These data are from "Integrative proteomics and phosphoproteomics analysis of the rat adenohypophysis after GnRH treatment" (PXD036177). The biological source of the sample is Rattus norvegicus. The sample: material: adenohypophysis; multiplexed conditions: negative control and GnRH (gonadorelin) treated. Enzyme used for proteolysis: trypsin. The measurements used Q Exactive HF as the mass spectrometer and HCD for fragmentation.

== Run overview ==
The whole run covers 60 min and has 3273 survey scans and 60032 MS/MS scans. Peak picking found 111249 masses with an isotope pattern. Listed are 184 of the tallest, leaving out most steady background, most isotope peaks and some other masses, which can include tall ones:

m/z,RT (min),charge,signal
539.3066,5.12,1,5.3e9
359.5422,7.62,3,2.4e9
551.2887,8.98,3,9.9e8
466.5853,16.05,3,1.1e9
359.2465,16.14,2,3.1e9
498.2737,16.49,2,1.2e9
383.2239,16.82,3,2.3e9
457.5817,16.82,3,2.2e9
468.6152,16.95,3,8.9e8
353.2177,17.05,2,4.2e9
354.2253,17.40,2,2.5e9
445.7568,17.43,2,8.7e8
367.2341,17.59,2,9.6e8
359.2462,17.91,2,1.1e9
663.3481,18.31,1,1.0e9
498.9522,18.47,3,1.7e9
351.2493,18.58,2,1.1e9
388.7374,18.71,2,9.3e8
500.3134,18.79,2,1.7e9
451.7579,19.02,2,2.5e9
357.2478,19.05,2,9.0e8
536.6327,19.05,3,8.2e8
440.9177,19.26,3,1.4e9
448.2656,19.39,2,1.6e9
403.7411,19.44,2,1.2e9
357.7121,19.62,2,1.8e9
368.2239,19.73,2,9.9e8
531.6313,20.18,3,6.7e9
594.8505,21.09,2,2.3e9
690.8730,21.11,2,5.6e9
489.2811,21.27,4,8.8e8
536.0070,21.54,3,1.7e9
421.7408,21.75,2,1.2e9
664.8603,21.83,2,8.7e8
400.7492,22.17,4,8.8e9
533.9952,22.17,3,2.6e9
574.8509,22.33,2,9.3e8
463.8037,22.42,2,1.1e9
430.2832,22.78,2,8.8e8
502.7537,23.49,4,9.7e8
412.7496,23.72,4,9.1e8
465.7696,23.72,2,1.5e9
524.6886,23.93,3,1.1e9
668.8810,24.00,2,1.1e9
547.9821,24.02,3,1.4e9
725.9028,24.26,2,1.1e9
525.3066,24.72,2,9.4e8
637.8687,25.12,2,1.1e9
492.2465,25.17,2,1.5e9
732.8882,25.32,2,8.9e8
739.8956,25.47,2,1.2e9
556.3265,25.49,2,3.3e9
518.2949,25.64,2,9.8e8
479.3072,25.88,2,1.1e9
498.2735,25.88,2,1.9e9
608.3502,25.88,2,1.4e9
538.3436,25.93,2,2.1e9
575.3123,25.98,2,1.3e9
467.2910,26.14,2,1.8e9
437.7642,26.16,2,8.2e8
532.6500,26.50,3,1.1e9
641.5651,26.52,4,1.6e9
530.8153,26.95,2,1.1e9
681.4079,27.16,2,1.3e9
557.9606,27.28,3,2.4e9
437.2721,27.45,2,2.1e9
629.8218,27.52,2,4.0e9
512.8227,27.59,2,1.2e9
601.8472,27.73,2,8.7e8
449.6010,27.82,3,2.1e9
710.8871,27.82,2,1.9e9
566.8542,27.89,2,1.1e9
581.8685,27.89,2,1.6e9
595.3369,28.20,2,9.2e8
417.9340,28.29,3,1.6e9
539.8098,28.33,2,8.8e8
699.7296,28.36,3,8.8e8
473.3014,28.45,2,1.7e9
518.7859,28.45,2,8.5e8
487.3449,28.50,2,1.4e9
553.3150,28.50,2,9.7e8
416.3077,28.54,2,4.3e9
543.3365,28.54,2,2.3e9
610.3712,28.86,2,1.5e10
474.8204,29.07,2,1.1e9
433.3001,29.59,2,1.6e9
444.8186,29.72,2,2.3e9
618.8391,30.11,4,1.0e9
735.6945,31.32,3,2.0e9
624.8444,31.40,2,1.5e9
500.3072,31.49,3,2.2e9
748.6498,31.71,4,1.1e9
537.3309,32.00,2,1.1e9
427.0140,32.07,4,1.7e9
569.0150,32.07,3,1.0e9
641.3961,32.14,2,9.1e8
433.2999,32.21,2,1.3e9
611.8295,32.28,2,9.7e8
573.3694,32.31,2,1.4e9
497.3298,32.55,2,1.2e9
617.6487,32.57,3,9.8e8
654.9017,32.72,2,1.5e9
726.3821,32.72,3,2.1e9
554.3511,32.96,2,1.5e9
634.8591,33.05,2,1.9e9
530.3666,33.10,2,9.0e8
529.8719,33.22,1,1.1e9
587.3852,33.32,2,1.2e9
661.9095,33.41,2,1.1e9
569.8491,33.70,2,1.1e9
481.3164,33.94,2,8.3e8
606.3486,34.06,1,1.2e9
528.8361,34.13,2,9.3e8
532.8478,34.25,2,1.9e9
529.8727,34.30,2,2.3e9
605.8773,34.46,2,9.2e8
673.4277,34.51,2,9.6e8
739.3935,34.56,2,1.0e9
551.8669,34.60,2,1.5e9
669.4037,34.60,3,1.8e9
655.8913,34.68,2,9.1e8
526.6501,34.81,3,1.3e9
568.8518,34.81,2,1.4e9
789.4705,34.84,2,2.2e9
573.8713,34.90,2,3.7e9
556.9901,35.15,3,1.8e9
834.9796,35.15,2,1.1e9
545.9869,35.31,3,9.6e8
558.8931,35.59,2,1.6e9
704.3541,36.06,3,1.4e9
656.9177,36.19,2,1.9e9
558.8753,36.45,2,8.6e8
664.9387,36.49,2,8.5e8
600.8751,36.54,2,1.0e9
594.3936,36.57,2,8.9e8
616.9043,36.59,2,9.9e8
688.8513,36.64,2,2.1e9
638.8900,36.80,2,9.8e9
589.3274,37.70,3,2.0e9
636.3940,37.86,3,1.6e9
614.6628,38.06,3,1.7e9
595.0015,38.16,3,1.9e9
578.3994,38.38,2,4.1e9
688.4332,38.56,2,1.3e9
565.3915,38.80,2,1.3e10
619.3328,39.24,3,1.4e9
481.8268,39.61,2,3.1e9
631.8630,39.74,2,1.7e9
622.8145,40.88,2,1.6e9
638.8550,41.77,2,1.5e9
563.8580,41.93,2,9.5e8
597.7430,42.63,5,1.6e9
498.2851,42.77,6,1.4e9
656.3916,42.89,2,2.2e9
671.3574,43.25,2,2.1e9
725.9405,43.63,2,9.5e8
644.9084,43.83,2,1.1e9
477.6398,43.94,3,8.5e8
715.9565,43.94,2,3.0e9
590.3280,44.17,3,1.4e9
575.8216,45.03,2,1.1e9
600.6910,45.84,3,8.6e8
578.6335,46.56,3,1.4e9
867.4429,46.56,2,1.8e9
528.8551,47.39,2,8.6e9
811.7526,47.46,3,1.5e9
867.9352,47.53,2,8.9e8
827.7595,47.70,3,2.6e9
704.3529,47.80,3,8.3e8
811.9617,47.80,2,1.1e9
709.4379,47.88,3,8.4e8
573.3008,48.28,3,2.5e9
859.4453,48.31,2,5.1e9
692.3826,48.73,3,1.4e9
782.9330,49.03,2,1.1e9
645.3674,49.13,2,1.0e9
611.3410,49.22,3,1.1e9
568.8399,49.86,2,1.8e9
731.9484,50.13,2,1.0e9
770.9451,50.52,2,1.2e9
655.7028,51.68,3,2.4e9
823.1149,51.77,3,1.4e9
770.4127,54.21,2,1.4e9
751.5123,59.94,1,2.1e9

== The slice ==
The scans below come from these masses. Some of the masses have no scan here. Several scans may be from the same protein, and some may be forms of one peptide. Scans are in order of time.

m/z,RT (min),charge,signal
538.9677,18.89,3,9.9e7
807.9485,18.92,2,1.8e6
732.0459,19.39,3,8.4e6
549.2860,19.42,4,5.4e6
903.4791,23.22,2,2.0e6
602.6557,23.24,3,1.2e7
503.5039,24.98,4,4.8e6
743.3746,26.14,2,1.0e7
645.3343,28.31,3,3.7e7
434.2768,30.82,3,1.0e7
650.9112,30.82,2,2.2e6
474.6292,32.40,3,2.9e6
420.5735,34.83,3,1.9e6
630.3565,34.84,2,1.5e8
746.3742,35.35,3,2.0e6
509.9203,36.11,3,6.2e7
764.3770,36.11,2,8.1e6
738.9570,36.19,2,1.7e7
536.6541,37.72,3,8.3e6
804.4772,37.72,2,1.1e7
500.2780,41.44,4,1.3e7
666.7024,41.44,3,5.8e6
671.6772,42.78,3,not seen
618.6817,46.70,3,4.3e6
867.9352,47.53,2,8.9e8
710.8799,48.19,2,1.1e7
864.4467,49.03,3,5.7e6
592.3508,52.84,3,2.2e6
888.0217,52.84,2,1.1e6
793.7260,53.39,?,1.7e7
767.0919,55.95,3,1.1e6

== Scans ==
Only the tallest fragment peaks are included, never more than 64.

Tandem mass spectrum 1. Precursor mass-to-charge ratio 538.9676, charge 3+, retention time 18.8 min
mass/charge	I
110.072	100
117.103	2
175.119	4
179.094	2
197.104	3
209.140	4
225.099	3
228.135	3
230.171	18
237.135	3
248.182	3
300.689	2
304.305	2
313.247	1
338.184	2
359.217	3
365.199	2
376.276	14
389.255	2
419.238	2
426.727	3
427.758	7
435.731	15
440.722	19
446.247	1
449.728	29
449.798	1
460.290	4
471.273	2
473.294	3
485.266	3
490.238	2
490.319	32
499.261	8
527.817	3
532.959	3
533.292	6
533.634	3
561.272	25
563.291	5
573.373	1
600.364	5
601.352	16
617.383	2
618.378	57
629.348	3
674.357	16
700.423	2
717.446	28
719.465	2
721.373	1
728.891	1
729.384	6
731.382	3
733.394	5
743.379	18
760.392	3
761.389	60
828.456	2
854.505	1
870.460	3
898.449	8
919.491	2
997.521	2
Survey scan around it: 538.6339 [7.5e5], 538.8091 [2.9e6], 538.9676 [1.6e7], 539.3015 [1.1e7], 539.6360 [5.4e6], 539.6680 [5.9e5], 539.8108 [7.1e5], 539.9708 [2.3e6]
Proposed peptide: [TMT6plex]-ESDLSHVQNK[TMT6plex]
Reliability: very strong, 99%
Protein: Heterogeneous nuclear ribonucleoprotein Q (Hnrnpr, Q566E4)
Peaks accounted for:
- imm H, 110.072
- b5, 761.389
- y3, 618.378
- y2, 490.319
- b6++, 449.728
- y4, 717.446
- b3, 561.272
- b6-H2O++, 440.722
- b5-H2O, 743.379
- intact tag, 230.171
- b4, 674.357
- y3-NH3, 601.352
- y1, 376.276
- b6, 898.449
- b7++, 499.261
- y5++, 427.758
- prec-NH3+++, 533.292
- a5, 733.394
- y3-H2O, 600.364
- b8++, 563.291
- internal HV-CO, 209.140
- y2-NH3, 473.294
- prec-H2O+++, 532.959
- internal HV, 237.135
- internal SH-CO, 197.104
- b1, 359.217
- y7++, 527.817
- internal VQ, 228.135
- internal SH, 225.099
- y4-NH3, 700.423
- internal LSH, 338.184
- b7, 997.521
- y6++, 471.273
- b2, 446.247
- y5, 854.505

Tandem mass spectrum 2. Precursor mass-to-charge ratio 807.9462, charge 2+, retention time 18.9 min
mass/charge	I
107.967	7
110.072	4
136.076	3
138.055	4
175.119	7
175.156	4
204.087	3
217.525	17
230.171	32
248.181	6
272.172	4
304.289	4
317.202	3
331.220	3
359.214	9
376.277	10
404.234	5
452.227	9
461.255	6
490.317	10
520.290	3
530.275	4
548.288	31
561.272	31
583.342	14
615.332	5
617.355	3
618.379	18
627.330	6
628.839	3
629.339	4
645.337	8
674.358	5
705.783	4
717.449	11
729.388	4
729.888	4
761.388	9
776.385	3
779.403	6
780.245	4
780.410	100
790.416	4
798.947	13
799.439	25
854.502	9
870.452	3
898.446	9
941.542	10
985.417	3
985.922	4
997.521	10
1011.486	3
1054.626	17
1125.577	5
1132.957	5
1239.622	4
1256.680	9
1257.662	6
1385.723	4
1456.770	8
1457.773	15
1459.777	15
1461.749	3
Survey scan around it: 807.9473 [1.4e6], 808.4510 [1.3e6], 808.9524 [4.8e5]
The same neutral mass as scan 1, in a different charge state and at about the same time. The peaks in common include scan 1's b5, b6, b7, y1, y2, y3, y4 and y5.
Proposed peptide: [TMT6plex]-ESDLSHVQNK[TMT6plex]
Reliability: very strong, 99%
Protein: Heterogeneous nuclear ribonucleoprotein Q (Hnrnpr, Q566E4)
Peaks accounted for:
- intact tag, 230.171
- b3, 561.272
- prec-NH3++, 799.439
- y3, 618.379
- y7, 1054.626
- prec-H2O++, 798.947
- y4, 717.449
- y1, 376.277
- b7, 997.521
- y2, 490.317
- y6, 941.542
- b6, 898.446
- y9, 1256.680
- internal SHVQ, 452.227
- b5, 761.388
- b1, 359.214
- y5, 854.502
- b8, 1125.577
- b4, 674.358
- y9++ iso1, 629.339
- b9, 1239.622
- imm H, 110.072
- y9++, 628.839
- a1, 331.220
- a6, 870.452

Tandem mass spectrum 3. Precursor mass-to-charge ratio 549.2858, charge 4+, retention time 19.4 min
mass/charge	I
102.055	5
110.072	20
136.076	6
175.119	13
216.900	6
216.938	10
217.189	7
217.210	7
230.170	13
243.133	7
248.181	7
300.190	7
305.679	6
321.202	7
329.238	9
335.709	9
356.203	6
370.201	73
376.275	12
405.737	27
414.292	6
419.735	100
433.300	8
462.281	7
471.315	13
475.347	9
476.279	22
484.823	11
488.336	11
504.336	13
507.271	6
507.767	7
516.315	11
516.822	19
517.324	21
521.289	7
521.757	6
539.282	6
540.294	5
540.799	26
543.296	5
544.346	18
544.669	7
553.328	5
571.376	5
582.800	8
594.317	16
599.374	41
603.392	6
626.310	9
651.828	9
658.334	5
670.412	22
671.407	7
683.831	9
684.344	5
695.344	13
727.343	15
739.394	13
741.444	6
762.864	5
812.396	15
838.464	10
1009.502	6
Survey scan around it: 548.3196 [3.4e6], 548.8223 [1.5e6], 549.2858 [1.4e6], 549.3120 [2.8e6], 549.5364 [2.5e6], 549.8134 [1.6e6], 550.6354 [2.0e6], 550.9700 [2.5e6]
Proposed peptide: [TMT6plex]-ALGQAASDSSGPEDM[Oxidation]K[TMT6plex]R
Reliability: very strong, 99%
Protein: Nodal modulator 1 (Nomo1, D3ZSA9)
Peaks accounted for:
- b4, 599.374
- b5, 670.412
- y9-CH4SO++, 594.317
- y11++, 727.343
- intact tag, 230.170
- y11-CH4SO++, 695.344
- b3, 471.315
- y1, 175.119
- y9++, 626.310
- y10++, 683.831
- y10-CH4SO++, 651.828
- y8++, 582.800
- b2, 414.292
- b6, 741.444
- y7++, 539.282
- a4, 571.376
- imm E, 102.055
- y12++, 762.864

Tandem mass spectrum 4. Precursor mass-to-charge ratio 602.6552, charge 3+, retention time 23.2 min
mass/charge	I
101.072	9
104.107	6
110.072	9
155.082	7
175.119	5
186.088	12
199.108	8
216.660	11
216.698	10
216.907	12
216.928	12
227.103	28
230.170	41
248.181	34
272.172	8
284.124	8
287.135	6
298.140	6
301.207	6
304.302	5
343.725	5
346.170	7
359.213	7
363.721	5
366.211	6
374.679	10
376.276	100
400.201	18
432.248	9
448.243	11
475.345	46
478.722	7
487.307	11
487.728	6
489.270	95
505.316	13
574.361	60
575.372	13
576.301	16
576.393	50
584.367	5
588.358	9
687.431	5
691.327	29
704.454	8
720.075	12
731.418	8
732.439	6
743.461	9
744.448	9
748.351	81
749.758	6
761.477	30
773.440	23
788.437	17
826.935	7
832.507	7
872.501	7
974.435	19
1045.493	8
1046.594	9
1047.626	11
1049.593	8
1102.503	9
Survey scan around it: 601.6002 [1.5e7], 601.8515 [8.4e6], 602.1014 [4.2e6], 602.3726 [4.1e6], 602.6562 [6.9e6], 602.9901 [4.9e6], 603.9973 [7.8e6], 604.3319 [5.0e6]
Proposed peptide: [TMT6plex]-SMQDGPEAGQTVK[TMT6plex]
Reliability: very strong, 99%
Protein: Bis(5'-adenosyl)-triphosphatase (Fhit, Q9JIX3)
Peaks accounted for:
- y1, 376.276
- b5, 748.351
- y3, 576.393
- y2, 475.345
- intact tag, 230.170
- y5, 761.477
- b4, 691.327
- internal PE, 227.103
- b7, 974.435
- b3, 576.301
- internal GQ, 186.088
- b2, 448.243
- b9, 1102.503
- y5-H2O, 743.461
- y5-NH3, 744.448
- imm Q, 101.072
- b8, 1045.493
- y4, 704.454
- internal GPE, 284.124
- internal PE-CO, 199.108
- y6, 832.507
- internal GP, 155.082
- internal PEA, 298.140
- internal GQT, 287.135
- y4-H2O++, 343.725
- y4-NH3, 687.431

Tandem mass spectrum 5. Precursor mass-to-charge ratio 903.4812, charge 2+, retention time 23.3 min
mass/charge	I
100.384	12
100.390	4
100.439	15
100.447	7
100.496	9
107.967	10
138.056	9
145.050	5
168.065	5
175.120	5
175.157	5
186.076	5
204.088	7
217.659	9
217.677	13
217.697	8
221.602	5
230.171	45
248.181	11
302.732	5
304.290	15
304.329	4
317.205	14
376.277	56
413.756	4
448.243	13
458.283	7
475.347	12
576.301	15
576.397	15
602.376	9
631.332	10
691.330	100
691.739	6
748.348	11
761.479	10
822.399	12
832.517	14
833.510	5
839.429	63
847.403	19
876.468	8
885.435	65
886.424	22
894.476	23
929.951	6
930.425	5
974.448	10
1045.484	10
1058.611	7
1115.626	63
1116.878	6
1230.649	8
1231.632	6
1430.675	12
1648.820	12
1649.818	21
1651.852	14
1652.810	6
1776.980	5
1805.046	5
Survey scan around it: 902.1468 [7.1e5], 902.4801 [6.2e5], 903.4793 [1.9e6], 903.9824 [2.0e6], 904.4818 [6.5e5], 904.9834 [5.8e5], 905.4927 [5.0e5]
The same neutral mass as scan 4, in a different charge state and at about the same time. Recurring here: that scan's b5, b7, b8, y1, y2, y3, y5 and y6.
Proposed peptide: [TMT6plex]-SMQDGPEAGQTVK[TMT6plex]
Reliability: very strong, 99%
Protein: Bis(5'-adenosyl)-triphosphatase (Fhit, Q9JIX3)
Peaks accounted for:
- b4, 691.330
- y9, 1115.626
- y1, 376.277
- intact tag, 230.171
- prec-H2O++, 894.476
- b3, 576.301
- y3, 576.397
- b1, 317.205
- y6, 832.517
- b2, 448.243
- y2, 475.347
- b12, 1430.675
- b5, 748.348
- y5, 761.479
- b8, 1045.484
- b7, 974.448
- y10, 1230.649
- y8, 1058.611

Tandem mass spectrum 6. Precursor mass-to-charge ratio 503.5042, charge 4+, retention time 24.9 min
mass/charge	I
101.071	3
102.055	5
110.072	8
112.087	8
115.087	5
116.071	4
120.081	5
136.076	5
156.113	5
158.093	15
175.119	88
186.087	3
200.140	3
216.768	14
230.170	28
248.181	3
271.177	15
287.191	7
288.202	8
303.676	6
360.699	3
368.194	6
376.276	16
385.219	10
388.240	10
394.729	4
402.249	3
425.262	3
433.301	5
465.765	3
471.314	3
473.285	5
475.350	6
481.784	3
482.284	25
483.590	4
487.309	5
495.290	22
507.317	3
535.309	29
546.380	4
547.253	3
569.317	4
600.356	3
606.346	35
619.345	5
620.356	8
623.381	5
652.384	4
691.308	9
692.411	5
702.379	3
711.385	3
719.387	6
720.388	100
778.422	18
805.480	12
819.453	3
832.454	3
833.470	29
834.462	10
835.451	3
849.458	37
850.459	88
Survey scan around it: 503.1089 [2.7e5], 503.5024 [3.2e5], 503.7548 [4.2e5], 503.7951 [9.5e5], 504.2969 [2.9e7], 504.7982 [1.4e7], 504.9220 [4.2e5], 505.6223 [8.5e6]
Proposed peptide: [TMT6plex]-DSDSGLEQMSIGHHIR
Reliability: strong, 90%
Protein: Myeloid leukemia factor 2 (Mlf2, A0ABK0LWT5)
Peaks accounted for:
- y1, 175.119
- intact tag, 230.170
- y2-NH3, 271.177
- y1-NH3, 158.093
- b5, 691.308
- imm R-NH3, 112.087
- y2, 288.202
- imm H, 110.072
- y5, 619.345
- imm E, 102.055
- b3, 547.253
- imm Q, 101.071
- y7, 819.453
- y3, 425.262

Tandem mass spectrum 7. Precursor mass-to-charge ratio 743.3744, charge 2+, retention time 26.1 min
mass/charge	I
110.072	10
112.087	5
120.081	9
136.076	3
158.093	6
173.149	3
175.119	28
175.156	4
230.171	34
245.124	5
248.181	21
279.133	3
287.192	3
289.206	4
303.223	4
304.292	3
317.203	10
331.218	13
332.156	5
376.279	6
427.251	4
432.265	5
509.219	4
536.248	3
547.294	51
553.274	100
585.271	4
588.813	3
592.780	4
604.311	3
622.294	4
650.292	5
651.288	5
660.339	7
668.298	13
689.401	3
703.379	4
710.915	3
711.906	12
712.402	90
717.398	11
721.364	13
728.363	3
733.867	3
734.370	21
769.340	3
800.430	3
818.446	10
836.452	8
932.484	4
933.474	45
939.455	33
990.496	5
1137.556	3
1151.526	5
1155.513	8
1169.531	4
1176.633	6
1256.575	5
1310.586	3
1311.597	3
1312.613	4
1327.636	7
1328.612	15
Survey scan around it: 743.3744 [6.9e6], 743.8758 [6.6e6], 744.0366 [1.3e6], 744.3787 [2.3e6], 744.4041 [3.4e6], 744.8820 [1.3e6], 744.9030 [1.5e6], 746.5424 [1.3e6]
Proposed peptide: [TMT6plex]-TTDGLTN[Deamidated]GFSSR
Reliability: very strong, 99%
Protein: Pleckstrin homology domain containing A6 (Plekha6, A0A8I6AI30)
Peaks accounted for:
- y5, 553.274
- b3, 547.294
- b7, 933.474
- intact tag, 230.171
- y9, 939.455
- y1, 175.119
- prec-H2O++, 734.370
- y6, 668.298
- b1, 331.218
- b5, 717.398
- b6, 818.446
- imm F, 120.081
- y1-NH3, 158.093
- y6-H2O, 650.292
- b8, 990.496
- y2-NH3, 245.124
- imm R-NH3, 112.087
- y3-NH3, 332.156
- b2, 432.265
- a1, 303.223
- a5, 689.401
- b6-H2O, 800.430
- b4, 604.311
- y5-NH3, 536.248
- b9, 1137.556

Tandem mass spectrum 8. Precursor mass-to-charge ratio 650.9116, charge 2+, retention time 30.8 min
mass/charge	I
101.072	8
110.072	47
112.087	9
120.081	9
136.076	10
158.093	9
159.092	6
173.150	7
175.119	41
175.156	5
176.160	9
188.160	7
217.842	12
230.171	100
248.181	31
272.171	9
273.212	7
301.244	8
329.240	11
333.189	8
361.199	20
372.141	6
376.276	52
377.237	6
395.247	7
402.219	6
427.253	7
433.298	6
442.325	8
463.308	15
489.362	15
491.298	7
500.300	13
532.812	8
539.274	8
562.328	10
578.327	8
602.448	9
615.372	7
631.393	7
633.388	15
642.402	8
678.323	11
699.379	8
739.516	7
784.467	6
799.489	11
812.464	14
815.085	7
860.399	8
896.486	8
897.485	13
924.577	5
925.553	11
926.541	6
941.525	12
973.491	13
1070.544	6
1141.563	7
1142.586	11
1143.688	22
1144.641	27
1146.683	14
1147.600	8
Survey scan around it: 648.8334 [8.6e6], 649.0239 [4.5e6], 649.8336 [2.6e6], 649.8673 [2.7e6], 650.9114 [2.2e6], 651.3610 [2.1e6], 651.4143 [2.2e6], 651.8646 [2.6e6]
Proposed peptide: [TMT6plex]-FGQHLIK[TMT6plex]
Reliability: strong, 95%
Protein: Bis(5'-adenosyl)-triphosphatase (Fhit, Q9JIX3)
Peaks accounted for:
- intact tag, 230.171
- y1, 376.276
- imm H, 110.072
- y2, 489.362
- b5, 812.464
- b6, 925.553
- b3, 562.328
- imm F, 120.081
- y3, 602.448
- b4, 699.379
- imm Q, 101.072
- prec-NH3++, 642.402
- y4, 739.516
- a5, 784.467
- b1, 377.237
- y6, 924.577

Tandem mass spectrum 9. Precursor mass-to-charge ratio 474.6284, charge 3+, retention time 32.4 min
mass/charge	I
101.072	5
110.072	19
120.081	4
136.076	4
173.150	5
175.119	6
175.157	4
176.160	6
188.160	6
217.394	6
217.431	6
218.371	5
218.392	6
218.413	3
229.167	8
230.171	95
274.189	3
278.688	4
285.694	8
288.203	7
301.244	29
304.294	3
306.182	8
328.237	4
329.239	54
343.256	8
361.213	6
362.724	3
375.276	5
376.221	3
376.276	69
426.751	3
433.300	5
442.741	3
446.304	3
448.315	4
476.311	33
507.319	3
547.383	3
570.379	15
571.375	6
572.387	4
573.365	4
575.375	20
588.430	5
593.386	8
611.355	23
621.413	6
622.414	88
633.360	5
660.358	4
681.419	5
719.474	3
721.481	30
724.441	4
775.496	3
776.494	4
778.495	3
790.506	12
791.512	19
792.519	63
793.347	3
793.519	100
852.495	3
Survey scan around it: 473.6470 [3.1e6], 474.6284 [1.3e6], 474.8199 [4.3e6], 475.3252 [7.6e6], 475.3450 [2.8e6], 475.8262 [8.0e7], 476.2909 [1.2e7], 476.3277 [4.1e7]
Proposed peptide: [TMT6plex]-LMHIQPPK[TMT6plex]
Reliability: strong, 95%
Protein: Mediator of RNA polymerase II transcription subunit 19 (Med19, D3ZAP1)
Peaks accounted for:
- intact tag, 230.171
- y1, 376.276
- b3, 611.355
- imm H, 110.072
- y3, 570.379
- b1, 343.256
- y3++, 285.694
- b3++, 306.182
- y4-NH3, 681.419
- imm Q, 101.072
- b4, 724.441
- b5++, 426.751
- a2, 446.304
- b5, 852.495
- b4++, 362.724

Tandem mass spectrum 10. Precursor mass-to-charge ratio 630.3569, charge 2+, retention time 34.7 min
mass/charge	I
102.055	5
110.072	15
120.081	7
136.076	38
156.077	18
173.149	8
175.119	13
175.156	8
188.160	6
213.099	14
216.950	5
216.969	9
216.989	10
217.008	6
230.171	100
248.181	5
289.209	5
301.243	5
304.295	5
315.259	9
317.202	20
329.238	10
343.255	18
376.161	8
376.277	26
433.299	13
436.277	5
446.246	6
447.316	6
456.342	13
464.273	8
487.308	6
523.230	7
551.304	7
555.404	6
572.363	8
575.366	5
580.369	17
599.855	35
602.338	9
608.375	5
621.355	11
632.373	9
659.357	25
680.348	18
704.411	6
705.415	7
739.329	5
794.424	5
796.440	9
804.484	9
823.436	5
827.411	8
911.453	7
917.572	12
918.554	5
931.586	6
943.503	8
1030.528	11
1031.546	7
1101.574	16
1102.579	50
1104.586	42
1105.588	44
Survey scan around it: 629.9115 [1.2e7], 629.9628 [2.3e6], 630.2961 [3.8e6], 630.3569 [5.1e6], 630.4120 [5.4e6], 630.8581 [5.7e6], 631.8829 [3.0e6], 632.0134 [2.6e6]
Proposed peptide: [TMT6plex]-SFSEFGK[TMT6plex]
Reliability: very strong, 99%
Protein: Heterogeneous nuclear ribonucleoprotein Q (Hnrnpr, Q566E4)
Peaks accounted for:
- intact tag, 230.171
- y1, 376.277
- b1, 317.202
- b4, 680.348
- y3, 580.369
- y2, 433.299
- prec-H2O++, 621.355
- y5, 796.440
- y6, 943.503
- b5, 827.411
- b2, 464.273
- b3, 551.304
- imm F, 120.081
- a1, 289.209
- imm E, 102.055
- a2, 436.277

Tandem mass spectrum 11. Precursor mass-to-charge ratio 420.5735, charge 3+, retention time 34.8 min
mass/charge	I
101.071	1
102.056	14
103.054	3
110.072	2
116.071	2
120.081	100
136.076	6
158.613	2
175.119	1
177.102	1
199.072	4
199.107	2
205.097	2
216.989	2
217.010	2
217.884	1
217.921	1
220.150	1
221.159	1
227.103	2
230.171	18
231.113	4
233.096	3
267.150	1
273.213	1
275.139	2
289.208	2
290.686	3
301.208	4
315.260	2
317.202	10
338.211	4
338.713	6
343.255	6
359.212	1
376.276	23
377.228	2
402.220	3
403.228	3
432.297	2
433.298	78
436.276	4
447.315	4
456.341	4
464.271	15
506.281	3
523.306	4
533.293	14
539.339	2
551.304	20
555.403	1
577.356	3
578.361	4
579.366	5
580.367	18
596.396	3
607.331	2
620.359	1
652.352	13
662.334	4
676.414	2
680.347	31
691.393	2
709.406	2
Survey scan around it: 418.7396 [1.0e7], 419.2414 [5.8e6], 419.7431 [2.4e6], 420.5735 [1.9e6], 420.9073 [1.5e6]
Same neutral mass as scan 10, in a different charge state and at about the same time. The peaks in common include scan 10's b1, b2, b3, b4, y1, y2 and y3.
Proposed peptide: [TMT6plex]-SFSEFGK[TMT6plex]
Reliability: very strong, 99%
Protein: Heterogeneous nuclear ribonucleoprotein Q (Hnrnpr, Q566E4)
Peaks accounted for:
- imm F, 120.081
- y2, 433.298
- b4, 680.347
- y1, 376.276
- b3, 551.304
- y3, 580.367
- intact tag, 230.171
- b2, 464.271
- imm E, 102.056
- b3-H2O, 533.293
- a4, 652.352
- b1, 317.202
- a2, 436.276
- a3, 523.306
- b4-H2O, 662.334
- y3++, 290.686
- y4-H2O, 691.393
- y4, 709.406
- internal FG, 205.097
- a1, 289.208
- internal FG-CO, 177.102

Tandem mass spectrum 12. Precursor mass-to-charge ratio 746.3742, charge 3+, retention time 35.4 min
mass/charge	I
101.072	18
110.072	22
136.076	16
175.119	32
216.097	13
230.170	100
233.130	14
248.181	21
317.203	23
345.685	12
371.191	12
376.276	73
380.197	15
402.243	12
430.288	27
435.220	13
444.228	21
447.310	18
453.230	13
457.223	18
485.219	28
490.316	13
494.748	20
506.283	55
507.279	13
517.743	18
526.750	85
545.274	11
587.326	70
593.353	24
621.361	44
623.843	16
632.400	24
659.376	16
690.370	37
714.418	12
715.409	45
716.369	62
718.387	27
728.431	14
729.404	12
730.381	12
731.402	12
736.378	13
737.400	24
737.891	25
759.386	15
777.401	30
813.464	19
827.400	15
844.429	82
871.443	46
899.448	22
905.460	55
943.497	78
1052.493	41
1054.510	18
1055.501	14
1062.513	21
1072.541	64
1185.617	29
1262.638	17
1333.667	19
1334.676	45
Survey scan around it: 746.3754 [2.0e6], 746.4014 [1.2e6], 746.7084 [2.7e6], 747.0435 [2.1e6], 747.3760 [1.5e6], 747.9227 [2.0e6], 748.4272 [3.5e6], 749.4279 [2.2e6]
Proposed peptide: [TMT6plex]-FEPSSQM[Oxidation]IEVQEGQNLR
Reliability: very strong, 99%
Protein: Nodal modulator 1 (Nomo1, D3ZSA9)
Peaks accounted for:
- intact tag, 230.170
- y7, 844.429
- y8, 943.497
- y5, 587.326
- y9, 1072.541
- y6, 716.369
- b2, 506.283
- b6, 905.460
- b7, 1052.493
- b4, 690.370
- y1, 175.119
- b5, 777.401
- y10, 1185.617
- imm Q, 101.072
- b5-H2O, 759.386
- y7-NH3, 827.400
- y3, 402.243
Looks chimeric with: [TMT6plex]-SLYYDMNK[TMT6plex], 2+, precursor 746.40. Ions: y1 376.276, b2 430.288, y2 490.316, b3 593.353, y3 621.361, b5 871.443, y5 899.448, y6 1062.513

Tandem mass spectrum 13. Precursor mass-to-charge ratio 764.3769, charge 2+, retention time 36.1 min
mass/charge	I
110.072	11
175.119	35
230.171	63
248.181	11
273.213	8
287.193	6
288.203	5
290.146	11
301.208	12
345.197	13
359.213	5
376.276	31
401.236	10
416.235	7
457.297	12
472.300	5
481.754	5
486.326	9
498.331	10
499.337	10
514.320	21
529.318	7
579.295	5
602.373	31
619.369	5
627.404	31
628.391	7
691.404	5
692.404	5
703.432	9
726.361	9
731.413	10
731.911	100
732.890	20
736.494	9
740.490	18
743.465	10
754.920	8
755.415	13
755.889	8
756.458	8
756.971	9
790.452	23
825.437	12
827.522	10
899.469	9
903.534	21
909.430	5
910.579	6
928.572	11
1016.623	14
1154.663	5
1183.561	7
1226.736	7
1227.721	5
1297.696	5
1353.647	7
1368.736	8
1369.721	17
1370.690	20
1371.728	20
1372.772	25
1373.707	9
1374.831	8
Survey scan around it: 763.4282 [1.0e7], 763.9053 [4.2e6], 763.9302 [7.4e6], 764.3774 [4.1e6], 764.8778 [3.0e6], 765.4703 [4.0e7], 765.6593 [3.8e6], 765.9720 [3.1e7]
Proposed peptide: [TMT6plex]-DYAFVHFEDR
Reliability: strong, 90%
Protein: Heterogeneous nuclear ribonucleoprotein Q (Hnrnpr, Q566E4)
Peaks accounted for:
- intact tag, 230.171
- y1, 175.119
- b1, 345.197
- b5, 825.437
- y2, 290.146
- imm H, 110.072
- b4, 726.361
- b9, 1353.647
- y9, 1183.561
- b3, 579.295
- b6++, 481.754

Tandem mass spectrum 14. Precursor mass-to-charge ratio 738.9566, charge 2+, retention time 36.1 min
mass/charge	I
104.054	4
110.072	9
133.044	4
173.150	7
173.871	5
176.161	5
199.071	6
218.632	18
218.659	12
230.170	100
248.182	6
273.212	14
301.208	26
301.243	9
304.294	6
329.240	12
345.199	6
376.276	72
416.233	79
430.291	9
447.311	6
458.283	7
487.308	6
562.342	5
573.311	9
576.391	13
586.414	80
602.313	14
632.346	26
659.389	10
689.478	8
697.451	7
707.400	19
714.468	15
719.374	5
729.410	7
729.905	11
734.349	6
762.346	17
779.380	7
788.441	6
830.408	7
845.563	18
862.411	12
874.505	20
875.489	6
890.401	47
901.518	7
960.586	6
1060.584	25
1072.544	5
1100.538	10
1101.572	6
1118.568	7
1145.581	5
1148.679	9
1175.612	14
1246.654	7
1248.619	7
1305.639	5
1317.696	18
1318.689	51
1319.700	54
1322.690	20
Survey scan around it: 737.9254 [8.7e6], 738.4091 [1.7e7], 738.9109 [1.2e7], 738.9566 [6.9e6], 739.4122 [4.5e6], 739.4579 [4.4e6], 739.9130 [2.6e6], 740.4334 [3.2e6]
Proposed peptide: [TMT6plex]-VSTDGVITVK[TMT6plex]
Reliability: very strong, 99%
Protein: Cadherin-1 (Cdh1, Q9R0T4)
Peaks accounted for:
- intact tag, 230.170
- y1, 376.276
- b4, 632.346
- y6, 845.563
- y3, 576.391
- b1, 329.240
- a1, 301.243
- y9, 1148.679
- y4, 689.478
- b7, 901.518
- b6, 788.441
- y7, 960.586

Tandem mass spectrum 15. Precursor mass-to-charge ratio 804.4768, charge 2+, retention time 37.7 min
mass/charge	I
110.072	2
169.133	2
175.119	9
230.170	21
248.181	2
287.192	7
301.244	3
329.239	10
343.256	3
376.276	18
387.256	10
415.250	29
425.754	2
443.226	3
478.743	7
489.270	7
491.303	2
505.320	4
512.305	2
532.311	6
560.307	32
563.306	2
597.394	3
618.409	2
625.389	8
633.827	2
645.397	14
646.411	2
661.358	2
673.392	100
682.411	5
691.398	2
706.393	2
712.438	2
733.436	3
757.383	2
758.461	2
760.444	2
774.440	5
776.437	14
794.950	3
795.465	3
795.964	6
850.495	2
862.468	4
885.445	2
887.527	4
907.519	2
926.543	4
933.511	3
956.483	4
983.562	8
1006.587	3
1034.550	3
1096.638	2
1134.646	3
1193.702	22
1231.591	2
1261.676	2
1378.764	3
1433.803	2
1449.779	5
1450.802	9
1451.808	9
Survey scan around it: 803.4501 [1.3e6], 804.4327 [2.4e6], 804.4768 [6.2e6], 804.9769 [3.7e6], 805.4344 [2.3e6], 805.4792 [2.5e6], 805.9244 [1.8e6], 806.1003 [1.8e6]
Proposed peptide: [TMT6plex]-GQPLGPAGVQVSLR
Reliability: very strong, 99%
Protein: Nodal modulator 1 (Nomo1, D3ZSA9)
Peaks accounted for:
- b2, 415.250
- y12, 1193.702
- intact tag, 230.170
- a2, 387.256
- y1, 175.119
- y10, 983.562
- b4, 625.389
- b1, 287.192
- prec-NH3++, 795.964
- b5, 682.411
- y9, 926.543
- b9, 1006.587
- prec-H2O++, 795.465
- a4, 597.394
- b10, 1134.646
- b8, 907.519
- b3, 512.305
- y11, 1096.638
- b7, 850.495

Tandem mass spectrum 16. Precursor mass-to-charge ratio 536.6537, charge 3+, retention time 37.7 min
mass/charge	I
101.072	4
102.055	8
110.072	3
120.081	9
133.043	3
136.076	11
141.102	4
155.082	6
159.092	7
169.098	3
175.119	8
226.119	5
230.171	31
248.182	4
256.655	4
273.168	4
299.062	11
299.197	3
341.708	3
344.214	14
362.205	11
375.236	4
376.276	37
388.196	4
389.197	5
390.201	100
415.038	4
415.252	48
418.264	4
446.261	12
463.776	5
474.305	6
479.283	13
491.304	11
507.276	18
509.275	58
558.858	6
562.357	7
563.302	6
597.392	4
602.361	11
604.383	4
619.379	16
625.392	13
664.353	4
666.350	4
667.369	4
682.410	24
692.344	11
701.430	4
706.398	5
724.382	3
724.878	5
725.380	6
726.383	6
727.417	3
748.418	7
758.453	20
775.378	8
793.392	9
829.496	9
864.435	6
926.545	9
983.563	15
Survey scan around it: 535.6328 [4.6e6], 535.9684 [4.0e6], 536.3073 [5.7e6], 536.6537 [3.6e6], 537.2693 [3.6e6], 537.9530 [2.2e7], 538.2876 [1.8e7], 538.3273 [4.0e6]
Same neutral mass as scan 15, at another charge and at about the same time. The peaks in common include that scan's b2, b4, b5, y1, y9 and y10.
Proposed peptide: [TMT6plex]-GQPLGPAGVQVSLR
Reliability: very strong, 99%
Protein: Nodal modulator 1 (Nomo1, D3ZSA9)
Peaks accounted for:
- b2, 415.252
- intact tag, 230.171
- b5, 682.410
- y7, 758.453
- y10, 983.563
- b4, 625.392
- y5, 602.361
- y9, 926.545
- y8, 829.496
- y1, 175.119
- y4, 474.305
- internal GPA, 226.119
- y9++, 463.776
- imm Q, 101.072
- a4, 597.392
- y6, 701.430
- y3, 375.236

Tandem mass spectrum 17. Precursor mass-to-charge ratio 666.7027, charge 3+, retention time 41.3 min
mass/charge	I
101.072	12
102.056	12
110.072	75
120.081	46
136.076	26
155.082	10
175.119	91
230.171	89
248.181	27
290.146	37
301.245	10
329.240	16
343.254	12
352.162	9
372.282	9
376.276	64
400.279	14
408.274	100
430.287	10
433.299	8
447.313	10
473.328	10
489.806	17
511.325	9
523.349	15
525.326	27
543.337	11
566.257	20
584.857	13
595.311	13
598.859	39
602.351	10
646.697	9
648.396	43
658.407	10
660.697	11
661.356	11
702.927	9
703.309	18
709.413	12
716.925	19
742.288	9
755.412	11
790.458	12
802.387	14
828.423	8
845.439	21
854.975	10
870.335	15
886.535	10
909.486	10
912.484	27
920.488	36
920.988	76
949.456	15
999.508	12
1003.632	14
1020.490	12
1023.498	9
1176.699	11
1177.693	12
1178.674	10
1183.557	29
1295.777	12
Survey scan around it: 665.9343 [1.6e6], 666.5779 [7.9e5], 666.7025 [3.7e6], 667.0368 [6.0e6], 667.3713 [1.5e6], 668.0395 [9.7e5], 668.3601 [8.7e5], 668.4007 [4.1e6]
Relative to scan 13, the neutral mass is about 470.35 Da heavier. Recurring here: that scan's y1, y2 and y9. Shifted by that mass, divided by the ion's charge: scan 13's b5 to 1295.777 (b7 here), b6++ to 716.925 (b8++ here).
Proposed peptide: [TMT6plex]-LK[TMT6plex]DYAFVHFEDR
Reliability: very strong, 99%
Protein: Heterogeneous nuclear ribonucleoprotein Q (Hnrnpr, Q566E4)
Peaks accounted for:
- b3++, 408.274
- y1, 175.119
- intact tag, 230.171
- imm H, 110.072
- imm F, 120.081
- b7++, 648.396
- b6++, 598.859
- y2, 290.146
- y9, 1183.557
- b5++, 525.326
- b11++, 912.484
- imm Y, 136.076
- y4, 566.257
- b8++, 716.925
- y5, 703.309
- b4++, 489.806
- y7, 949.456
- y6, 802.387
- b9++, 790.458
- b7, 1295.777
- b1, 343.254
- imm E, 102.056
- y8, 1020.490
- prec-H2O+++, 660.697
- b10++, 854.975
- y5++, 352.162
- y11++, 828.423

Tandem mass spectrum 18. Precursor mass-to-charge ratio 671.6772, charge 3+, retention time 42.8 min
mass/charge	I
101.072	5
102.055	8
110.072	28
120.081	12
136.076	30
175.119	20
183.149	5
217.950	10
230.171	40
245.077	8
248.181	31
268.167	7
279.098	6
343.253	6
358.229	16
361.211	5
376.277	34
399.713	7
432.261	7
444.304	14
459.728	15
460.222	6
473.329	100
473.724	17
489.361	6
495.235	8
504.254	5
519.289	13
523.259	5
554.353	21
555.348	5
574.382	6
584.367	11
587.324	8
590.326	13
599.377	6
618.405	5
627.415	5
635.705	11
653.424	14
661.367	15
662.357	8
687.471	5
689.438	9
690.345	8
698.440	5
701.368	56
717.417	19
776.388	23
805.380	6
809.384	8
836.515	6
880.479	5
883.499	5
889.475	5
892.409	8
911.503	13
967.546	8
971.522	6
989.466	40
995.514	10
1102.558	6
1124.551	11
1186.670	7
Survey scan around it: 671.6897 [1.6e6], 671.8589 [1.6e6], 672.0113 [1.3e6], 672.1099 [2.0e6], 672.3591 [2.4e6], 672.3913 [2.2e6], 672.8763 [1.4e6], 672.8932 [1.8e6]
Proposed peptide: [TMT6plex]-QPVYYDELDAASGSLR
Reliability: very strong, 99%
Protein: Pleckstrin homology domain containing A6 (Plekha6, A0A8I6AI30)
Peaks accounted for:
- intact tag, 230.171
- imm Y, 136.076
- y8, 776.388
- b3, 554.353
- y1, 175.119
- b4, 717.417
- b1, 358.229
- y7, 661.367
- y6, 590.326
- y5, 519.289
- b7, 1124.551
- b6, 995.514
- imm E, 102.055
- y4, 432.261
- b5, 880.479
- y9, 889.475
- imm Q, 101.072
- internal PVYY, 523.259

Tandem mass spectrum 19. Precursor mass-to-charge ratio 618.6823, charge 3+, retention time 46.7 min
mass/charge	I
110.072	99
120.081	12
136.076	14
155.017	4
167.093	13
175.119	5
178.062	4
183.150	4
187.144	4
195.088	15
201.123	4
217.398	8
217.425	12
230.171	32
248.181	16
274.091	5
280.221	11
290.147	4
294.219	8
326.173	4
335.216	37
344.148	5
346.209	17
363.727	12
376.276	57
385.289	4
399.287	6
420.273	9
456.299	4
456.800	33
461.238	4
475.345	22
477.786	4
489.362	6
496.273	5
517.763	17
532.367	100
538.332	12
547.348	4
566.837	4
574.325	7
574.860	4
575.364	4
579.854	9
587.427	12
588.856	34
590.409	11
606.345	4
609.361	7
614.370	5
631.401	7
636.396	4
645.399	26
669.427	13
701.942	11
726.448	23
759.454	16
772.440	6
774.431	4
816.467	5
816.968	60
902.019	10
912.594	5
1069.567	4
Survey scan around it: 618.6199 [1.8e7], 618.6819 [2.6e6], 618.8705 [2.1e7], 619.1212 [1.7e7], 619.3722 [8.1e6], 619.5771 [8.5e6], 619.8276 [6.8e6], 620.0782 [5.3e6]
Proposed peptide: [TMT6plex]-EHLYFDMVTIK[TMT6plex]
Reliability: very strong, 98%
Protein: Nodal modulator 1 (Nomo1, D3ZSA9)
Peaks accounted for:
- imm H, 110.072
- y1, 376.276
- intact tag, 230.171
- b6++, 517.763
- imm Y, 136.076
- imm F, 120.081
- y3, 590.409
- b3, 609.361
- y2, 489.362
- b2, 496.273
Looks chimeric with: [TMT6plex]-K[TMT6plex]PIDYTILDDIGHGVK[TMT6plex], 4+, precursor 618.62. Ions: y2 475.345, y3 532.367, y4 669.427, y5 726.448, b4 912.594

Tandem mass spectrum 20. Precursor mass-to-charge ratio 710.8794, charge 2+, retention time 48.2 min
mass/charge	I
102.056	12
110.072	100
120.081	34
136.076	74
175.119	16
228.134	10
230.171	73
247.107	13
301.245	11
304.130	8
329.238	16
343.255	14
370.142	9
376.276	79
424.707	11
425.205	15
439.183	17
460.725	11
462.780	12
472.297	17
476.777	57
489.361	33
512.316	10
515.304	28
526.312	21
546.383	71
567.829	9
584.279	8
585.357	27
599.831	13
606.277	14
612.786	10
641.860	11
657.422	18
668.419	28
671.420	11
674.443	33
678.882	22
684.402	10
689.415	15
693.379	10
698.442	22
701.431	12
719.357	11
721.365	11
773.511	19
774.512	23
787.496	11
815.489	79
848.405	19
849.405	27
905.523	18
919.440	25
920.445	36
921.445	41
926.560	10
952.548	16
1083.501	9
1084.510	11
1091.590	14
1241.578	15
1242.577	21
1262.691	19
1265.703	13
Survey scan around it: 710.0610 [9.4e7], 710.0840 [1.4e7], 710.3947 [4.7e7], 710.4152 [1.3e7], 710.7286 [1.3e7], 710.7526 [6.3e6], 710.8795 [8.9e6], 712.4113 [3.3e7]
Proposed peptide: [TMT6plex]-IEPVFHVM[Oxidation]GF
Reliability: very strong, 99%
Protein: Nodal modulator 1 (Nomo1, D3ZSA9)
Peaks accounted for:
- imm H, 110.072
- b5, 815.489
- intact tag, 230.171
- b6++, 476.777
- imm F, 120.081
- b4, 668.419
- prec-CH4SO++, 678.882
- b7++, 526.312
- b2, 472.297
- b6, 952.548
- y5, 606.277
- b1, 343.255
- b8++, 599.831
- imm E, 102.056
- a5, 787.496
- y3, 370.142

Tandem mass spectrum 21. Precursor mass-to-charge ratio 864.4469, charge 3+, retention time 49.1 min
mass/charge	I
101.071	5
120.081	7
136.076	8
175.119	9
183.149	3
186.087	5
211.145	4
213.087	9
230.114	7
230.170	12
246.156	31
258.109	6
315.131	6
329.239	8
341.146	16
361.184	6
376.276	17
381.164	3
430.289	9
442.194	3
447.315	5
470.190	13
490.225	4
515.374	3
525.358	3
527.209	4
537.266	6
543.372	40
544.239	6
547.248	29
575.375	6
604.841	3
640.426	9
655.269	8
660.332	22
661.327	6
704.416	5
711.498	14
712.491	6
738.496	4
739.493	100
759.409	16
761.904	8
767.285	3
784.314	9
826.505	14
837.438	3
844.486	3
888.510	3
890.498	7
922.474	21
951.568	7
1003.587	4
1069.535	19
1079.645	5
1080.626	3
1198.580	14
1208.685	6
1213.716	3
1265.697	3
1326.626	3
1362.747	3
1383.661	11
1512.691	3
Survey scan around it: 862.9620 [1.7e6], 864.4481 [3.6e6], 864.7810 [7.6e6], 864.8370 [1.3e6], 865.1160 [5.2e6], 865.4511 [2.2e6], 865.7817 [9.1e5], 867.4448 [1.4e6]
Proposed peptide: [TMT6plex]-VTLPVPDQEGQEFYVLGEDAR
Reliability: very strong, 99%
Protein: UBX domain protein 6 (Ubxn6, A0A0G2K012)
Peaks accounted for:
- b5, 739.493
- b3, 543.372
- y2, 246.156
- y5, 547.248
- y6, 660.332
- y8, 922.474
- y9, 1069.535
- y7, 759.409
- internal PDQ, 341.146
- y10, 1198.580
- a5, 711.498
- internal PDQE, 470.190
- intact tag, 230.170
- y12, 1383.661
- y1, 175.119
- internal PD, 213.087
- b4, 640.426
- b2, 430.289
- internal PDQEGQ, 655.269
- imm Y, 136.076
- b1, 329.239
- internal QE-CO, 230.114
- b7, 951.568
- imm F, 120.081
- internal QE, 258.109
- y3, 361.184
- internal PVPDQ, 537.266
- b9, 1208.685
- internal QEG, 315.131
- b8, 1079.645
- imm Q, 101.071
- internal GQ, 186.087
- y4, 490.225
- internal LP, 211.145
- internal PDQEG, 527.209
- y13, 1512.691
- a3, 515.374
- internal LP-CO, 183.149
- y11, 1326.626
- b3-H2O, 525.358
- b10, 1265.697

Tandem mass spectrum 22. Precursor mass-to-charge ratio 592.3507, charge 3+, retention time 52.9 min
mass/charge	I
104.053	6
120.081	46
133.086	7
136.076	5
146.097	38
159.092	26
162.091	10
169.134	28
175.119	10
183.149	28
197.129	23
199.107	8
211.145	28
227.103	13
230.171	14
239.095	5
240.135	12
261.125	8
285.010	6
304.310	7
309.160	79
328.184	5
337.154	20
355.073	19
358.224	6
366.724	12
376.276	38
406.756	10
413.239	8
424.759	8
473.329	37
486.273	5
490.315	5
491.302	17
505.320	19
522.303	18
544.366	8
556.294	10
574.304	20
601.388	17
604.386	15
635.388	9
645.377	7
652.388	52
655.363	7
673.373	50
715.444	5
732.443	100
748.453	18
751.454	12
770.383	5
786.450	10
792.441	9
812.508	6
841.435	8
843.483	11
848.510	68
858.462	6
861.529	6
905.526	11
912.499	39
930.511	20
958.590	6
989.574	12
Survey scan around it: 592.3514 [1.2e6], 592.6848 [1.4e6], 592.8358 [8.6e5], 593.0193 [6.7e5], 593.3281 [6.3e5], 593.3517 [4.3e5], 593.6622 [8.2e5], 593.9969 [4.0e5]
Proposed peptide: [TMT6plex]-QESVLGSIPLLSFR
Reliability: very strong, 99%
Protein: Pleckstrin homology domain containing A6 (Plekha6, A0A8I6AI30)
Peaks accounted for:
- y6, 732.443
- b4, 673.373
- imm F, 120.081
- b7-H2O, 912.499
- b7, 930.511
- b3, 574.304
- y4, 522.303
- intact tag, 230.171
- y9, 989.574
- y6++, 366.724
- b6, 843.483
- y1, 175.119
- b3-H2O, 556.294
- b5, 786.450
- y5, 635.388
- b4-H2O, 655.363
- a4, 645.377
- b1, 358.224

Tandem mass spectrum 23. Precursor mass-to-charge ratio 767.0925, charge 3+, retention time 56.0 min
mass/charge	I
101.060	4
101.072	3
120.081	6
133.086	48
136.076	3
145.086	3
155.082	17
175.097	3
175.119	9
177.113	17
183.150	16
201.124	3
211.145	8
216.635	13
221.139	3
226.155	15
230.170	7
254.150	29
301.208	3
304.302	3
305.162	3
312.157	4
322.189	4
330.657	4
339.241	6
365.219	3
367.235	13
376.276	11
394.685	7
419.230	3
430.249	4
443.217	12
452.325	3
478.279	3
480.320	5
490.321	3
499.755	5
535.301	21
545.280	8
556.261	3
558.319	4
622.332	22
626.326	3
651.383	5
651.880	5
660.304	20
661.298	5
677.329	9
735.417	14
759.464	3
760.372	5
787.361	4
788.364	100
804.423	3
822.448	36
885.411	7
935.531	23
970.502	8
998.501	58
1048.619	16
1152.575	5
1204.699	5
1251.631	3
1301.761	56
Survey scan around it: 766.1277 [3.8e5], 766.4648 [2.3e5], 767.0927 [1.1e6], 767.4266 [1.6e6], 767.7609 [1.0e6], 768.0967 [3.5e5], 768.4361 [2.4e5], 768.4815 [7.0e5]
Proposed peptide: [TMT6plex]-AEDDQPLPGVLLSLSGGVFR
Reliability: very strong, 99%
Protein: Nodal modulator 1 (Nomo1, D3ZSA9)
Peaks accounted for:
- b5, 788.364
- b7, 998.501
- y13, 1301.761
- y8, 822.448
- internal PGV, 254.150
- y9, 935.531
- y6, 622.332
- y5, 535.301
- b4, 660.304
- internal PG, 155.082
- y10, 1048.619
- internal PL-CO, 183.150
- y7, 735.417
- internal LPGV, 367.235
- y1, 175.119
- a7, 970.502
- b3, 545.280
- internal PL, 211.145
- intact tag, 230.170
- b6, 885.411
- imm F, 120.081
- a5, 760.372
- y13++ iso1, 651.880
- y12, 1204.699
- y13++, 651.383
- internal PGVLL, 480.320
- b9, 1152.575
- b2, 430.249
- y2, 322.189
- y2-NH3, 305.162
- imm Q, 101.072
- y4, 478.279
- b1, 301.208
- b10, 1251.631
- internal PLPG, 365.219
- internal LS, 201.124

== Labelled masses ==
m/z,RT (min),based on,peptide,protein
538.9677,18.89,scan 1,[TMT6plex]-ESDLSHVQNK[TMT6plex],Hnrnpr
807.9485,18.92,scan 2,[TMT6plex]-ESDLSHVQNK[TMT6plex],Hnrnpr
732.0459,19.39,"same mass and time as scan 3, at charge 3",[TMT6plex]-ALGQAASDSSGPEDM[Oxidation]K[TMT6plex]R,Nomo1
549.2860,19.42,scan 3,[TMT6plex]-ALGQAASDSSGPEDM[Oxidation]K[TMT6plex]R,Nomo1
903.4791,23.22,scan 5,[TMT6plex]-SMQDGPEAGQTVK[TMT6plex],Fhit
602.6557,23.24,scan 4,[TMT6plex]-SMQDGPEAGQTVK[TMT6plex],Fhit
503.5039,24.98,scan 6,[TMT6plex]-DSDSGLEQMSIGHHIR,Mlf2
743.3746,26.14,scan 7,[TMT6plex]-TTDGLTN[Deamidated]GFSSR,Plekha6
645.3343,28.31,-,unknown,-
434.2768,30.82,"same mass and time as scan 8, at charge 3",[TMT6plex]-FGQHLIK[TMT6plex],Fhit
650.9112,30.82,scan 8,[TMT6plex]-FGQHLIK[TMT6plex],Fhit
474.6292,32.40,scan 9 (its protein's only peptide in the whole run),[TMT6plex]-LMHIQPPK[TMT6plex],Med19 (rests on one peptide)
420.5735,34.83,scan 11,[TMT6plex]-SFSEFGK[TMT6plex],Hnrnpr
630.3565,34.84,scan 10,[TMT6plex]-SFSEFGK[TMT6plex],Hnrnpr
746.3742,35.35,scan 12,[TMT6plex]-FEPSSQM[Oxidation]IEVQEGQNLR,Nomo1
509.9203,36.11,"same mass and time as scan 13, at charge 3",[TMT6plex]-DYAFVHFEDR,Hnrnpr
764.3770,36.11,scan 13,[TMT6plex]-DYAFVHFEDR,Hnrnpr
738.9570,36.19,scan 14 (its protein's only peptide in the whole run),[TMT6plex]-VSTDGVITVK[TMT6plex],Cdh1 (rests on one peptide)
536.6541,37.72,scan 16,[TMT6plex]-GQPLGPAGVQVSLR,Nomo1
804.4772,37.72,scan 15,[TMT6plex]-GQPLGPAGVQVSLR,Nomo1
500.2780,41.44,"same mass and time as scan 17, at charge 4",[TMT6plex]-LK[TMT6plex]DYAFVHFEDR,Hnrnpr
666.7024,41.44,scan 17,[TMT6plex]-LK[TMT6plex]DYAFVHFEDR,Hnrnpr
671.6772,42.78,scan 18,[TMT6plex]-QPVYYDELDAASGSLR,Plekha6
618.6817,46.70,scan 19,[TMT6plex]-EHLYFDMVTIK[TMT6plex],Nomo1
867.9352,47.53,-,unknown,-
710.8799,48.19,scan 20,[TMT6plex]-IEPVFHVM[Oxidation]GF,Nomo1
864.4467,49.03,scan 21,[TMT6plex]-VTLPVPDQEGQEFYVLGEDAR,Ubxn6
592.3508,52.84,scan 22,[TMT6plex]-QESVLGSIPLLSFR,Plekha6
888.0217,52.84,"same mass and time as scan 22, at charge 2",[TMT6plex]-QESVLGSIPLLSFR,Plekha6
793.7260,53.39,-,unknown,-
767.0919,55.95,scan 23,[TMT6plex]-AEDDQPLPGVLLSLSGGVFR,Nomo1

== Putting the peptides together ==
- Scans 1, 2, 10, 11, 13 and 17: 4 peptides of Heterogeneous nuclear ribonucleoprotein Q (Hnrnpr, Q566E4). These scans cover residues 85-94, 360-366 and 373-384 of its 632 residues.
- Scans 3, 12, 15, 16, 19, 20 and 23: 6 peptides of Nodal modulator 1 (Nomo1, D3ZSA9). These scans cover residues 131-144, 312-321, 374-384, 876-895, 927-943 and 1204-1220 of its 1230 residues.
- Scans 4, 5 and 8: 2 peptides of Bis(5'-adenosyl)-triphosphatase (Fhit, Q9JIX3). These scans cover residues 5-11 and 81-93 of its 150 residues.
- Scans 7, 18 and 22: 3 peptides of Pleckstrin homology domain containing A6 (Plekha6, A0A8I6AI30). These scans cover residues 97-110, 428-443 and 914-925 of its 1171 residues.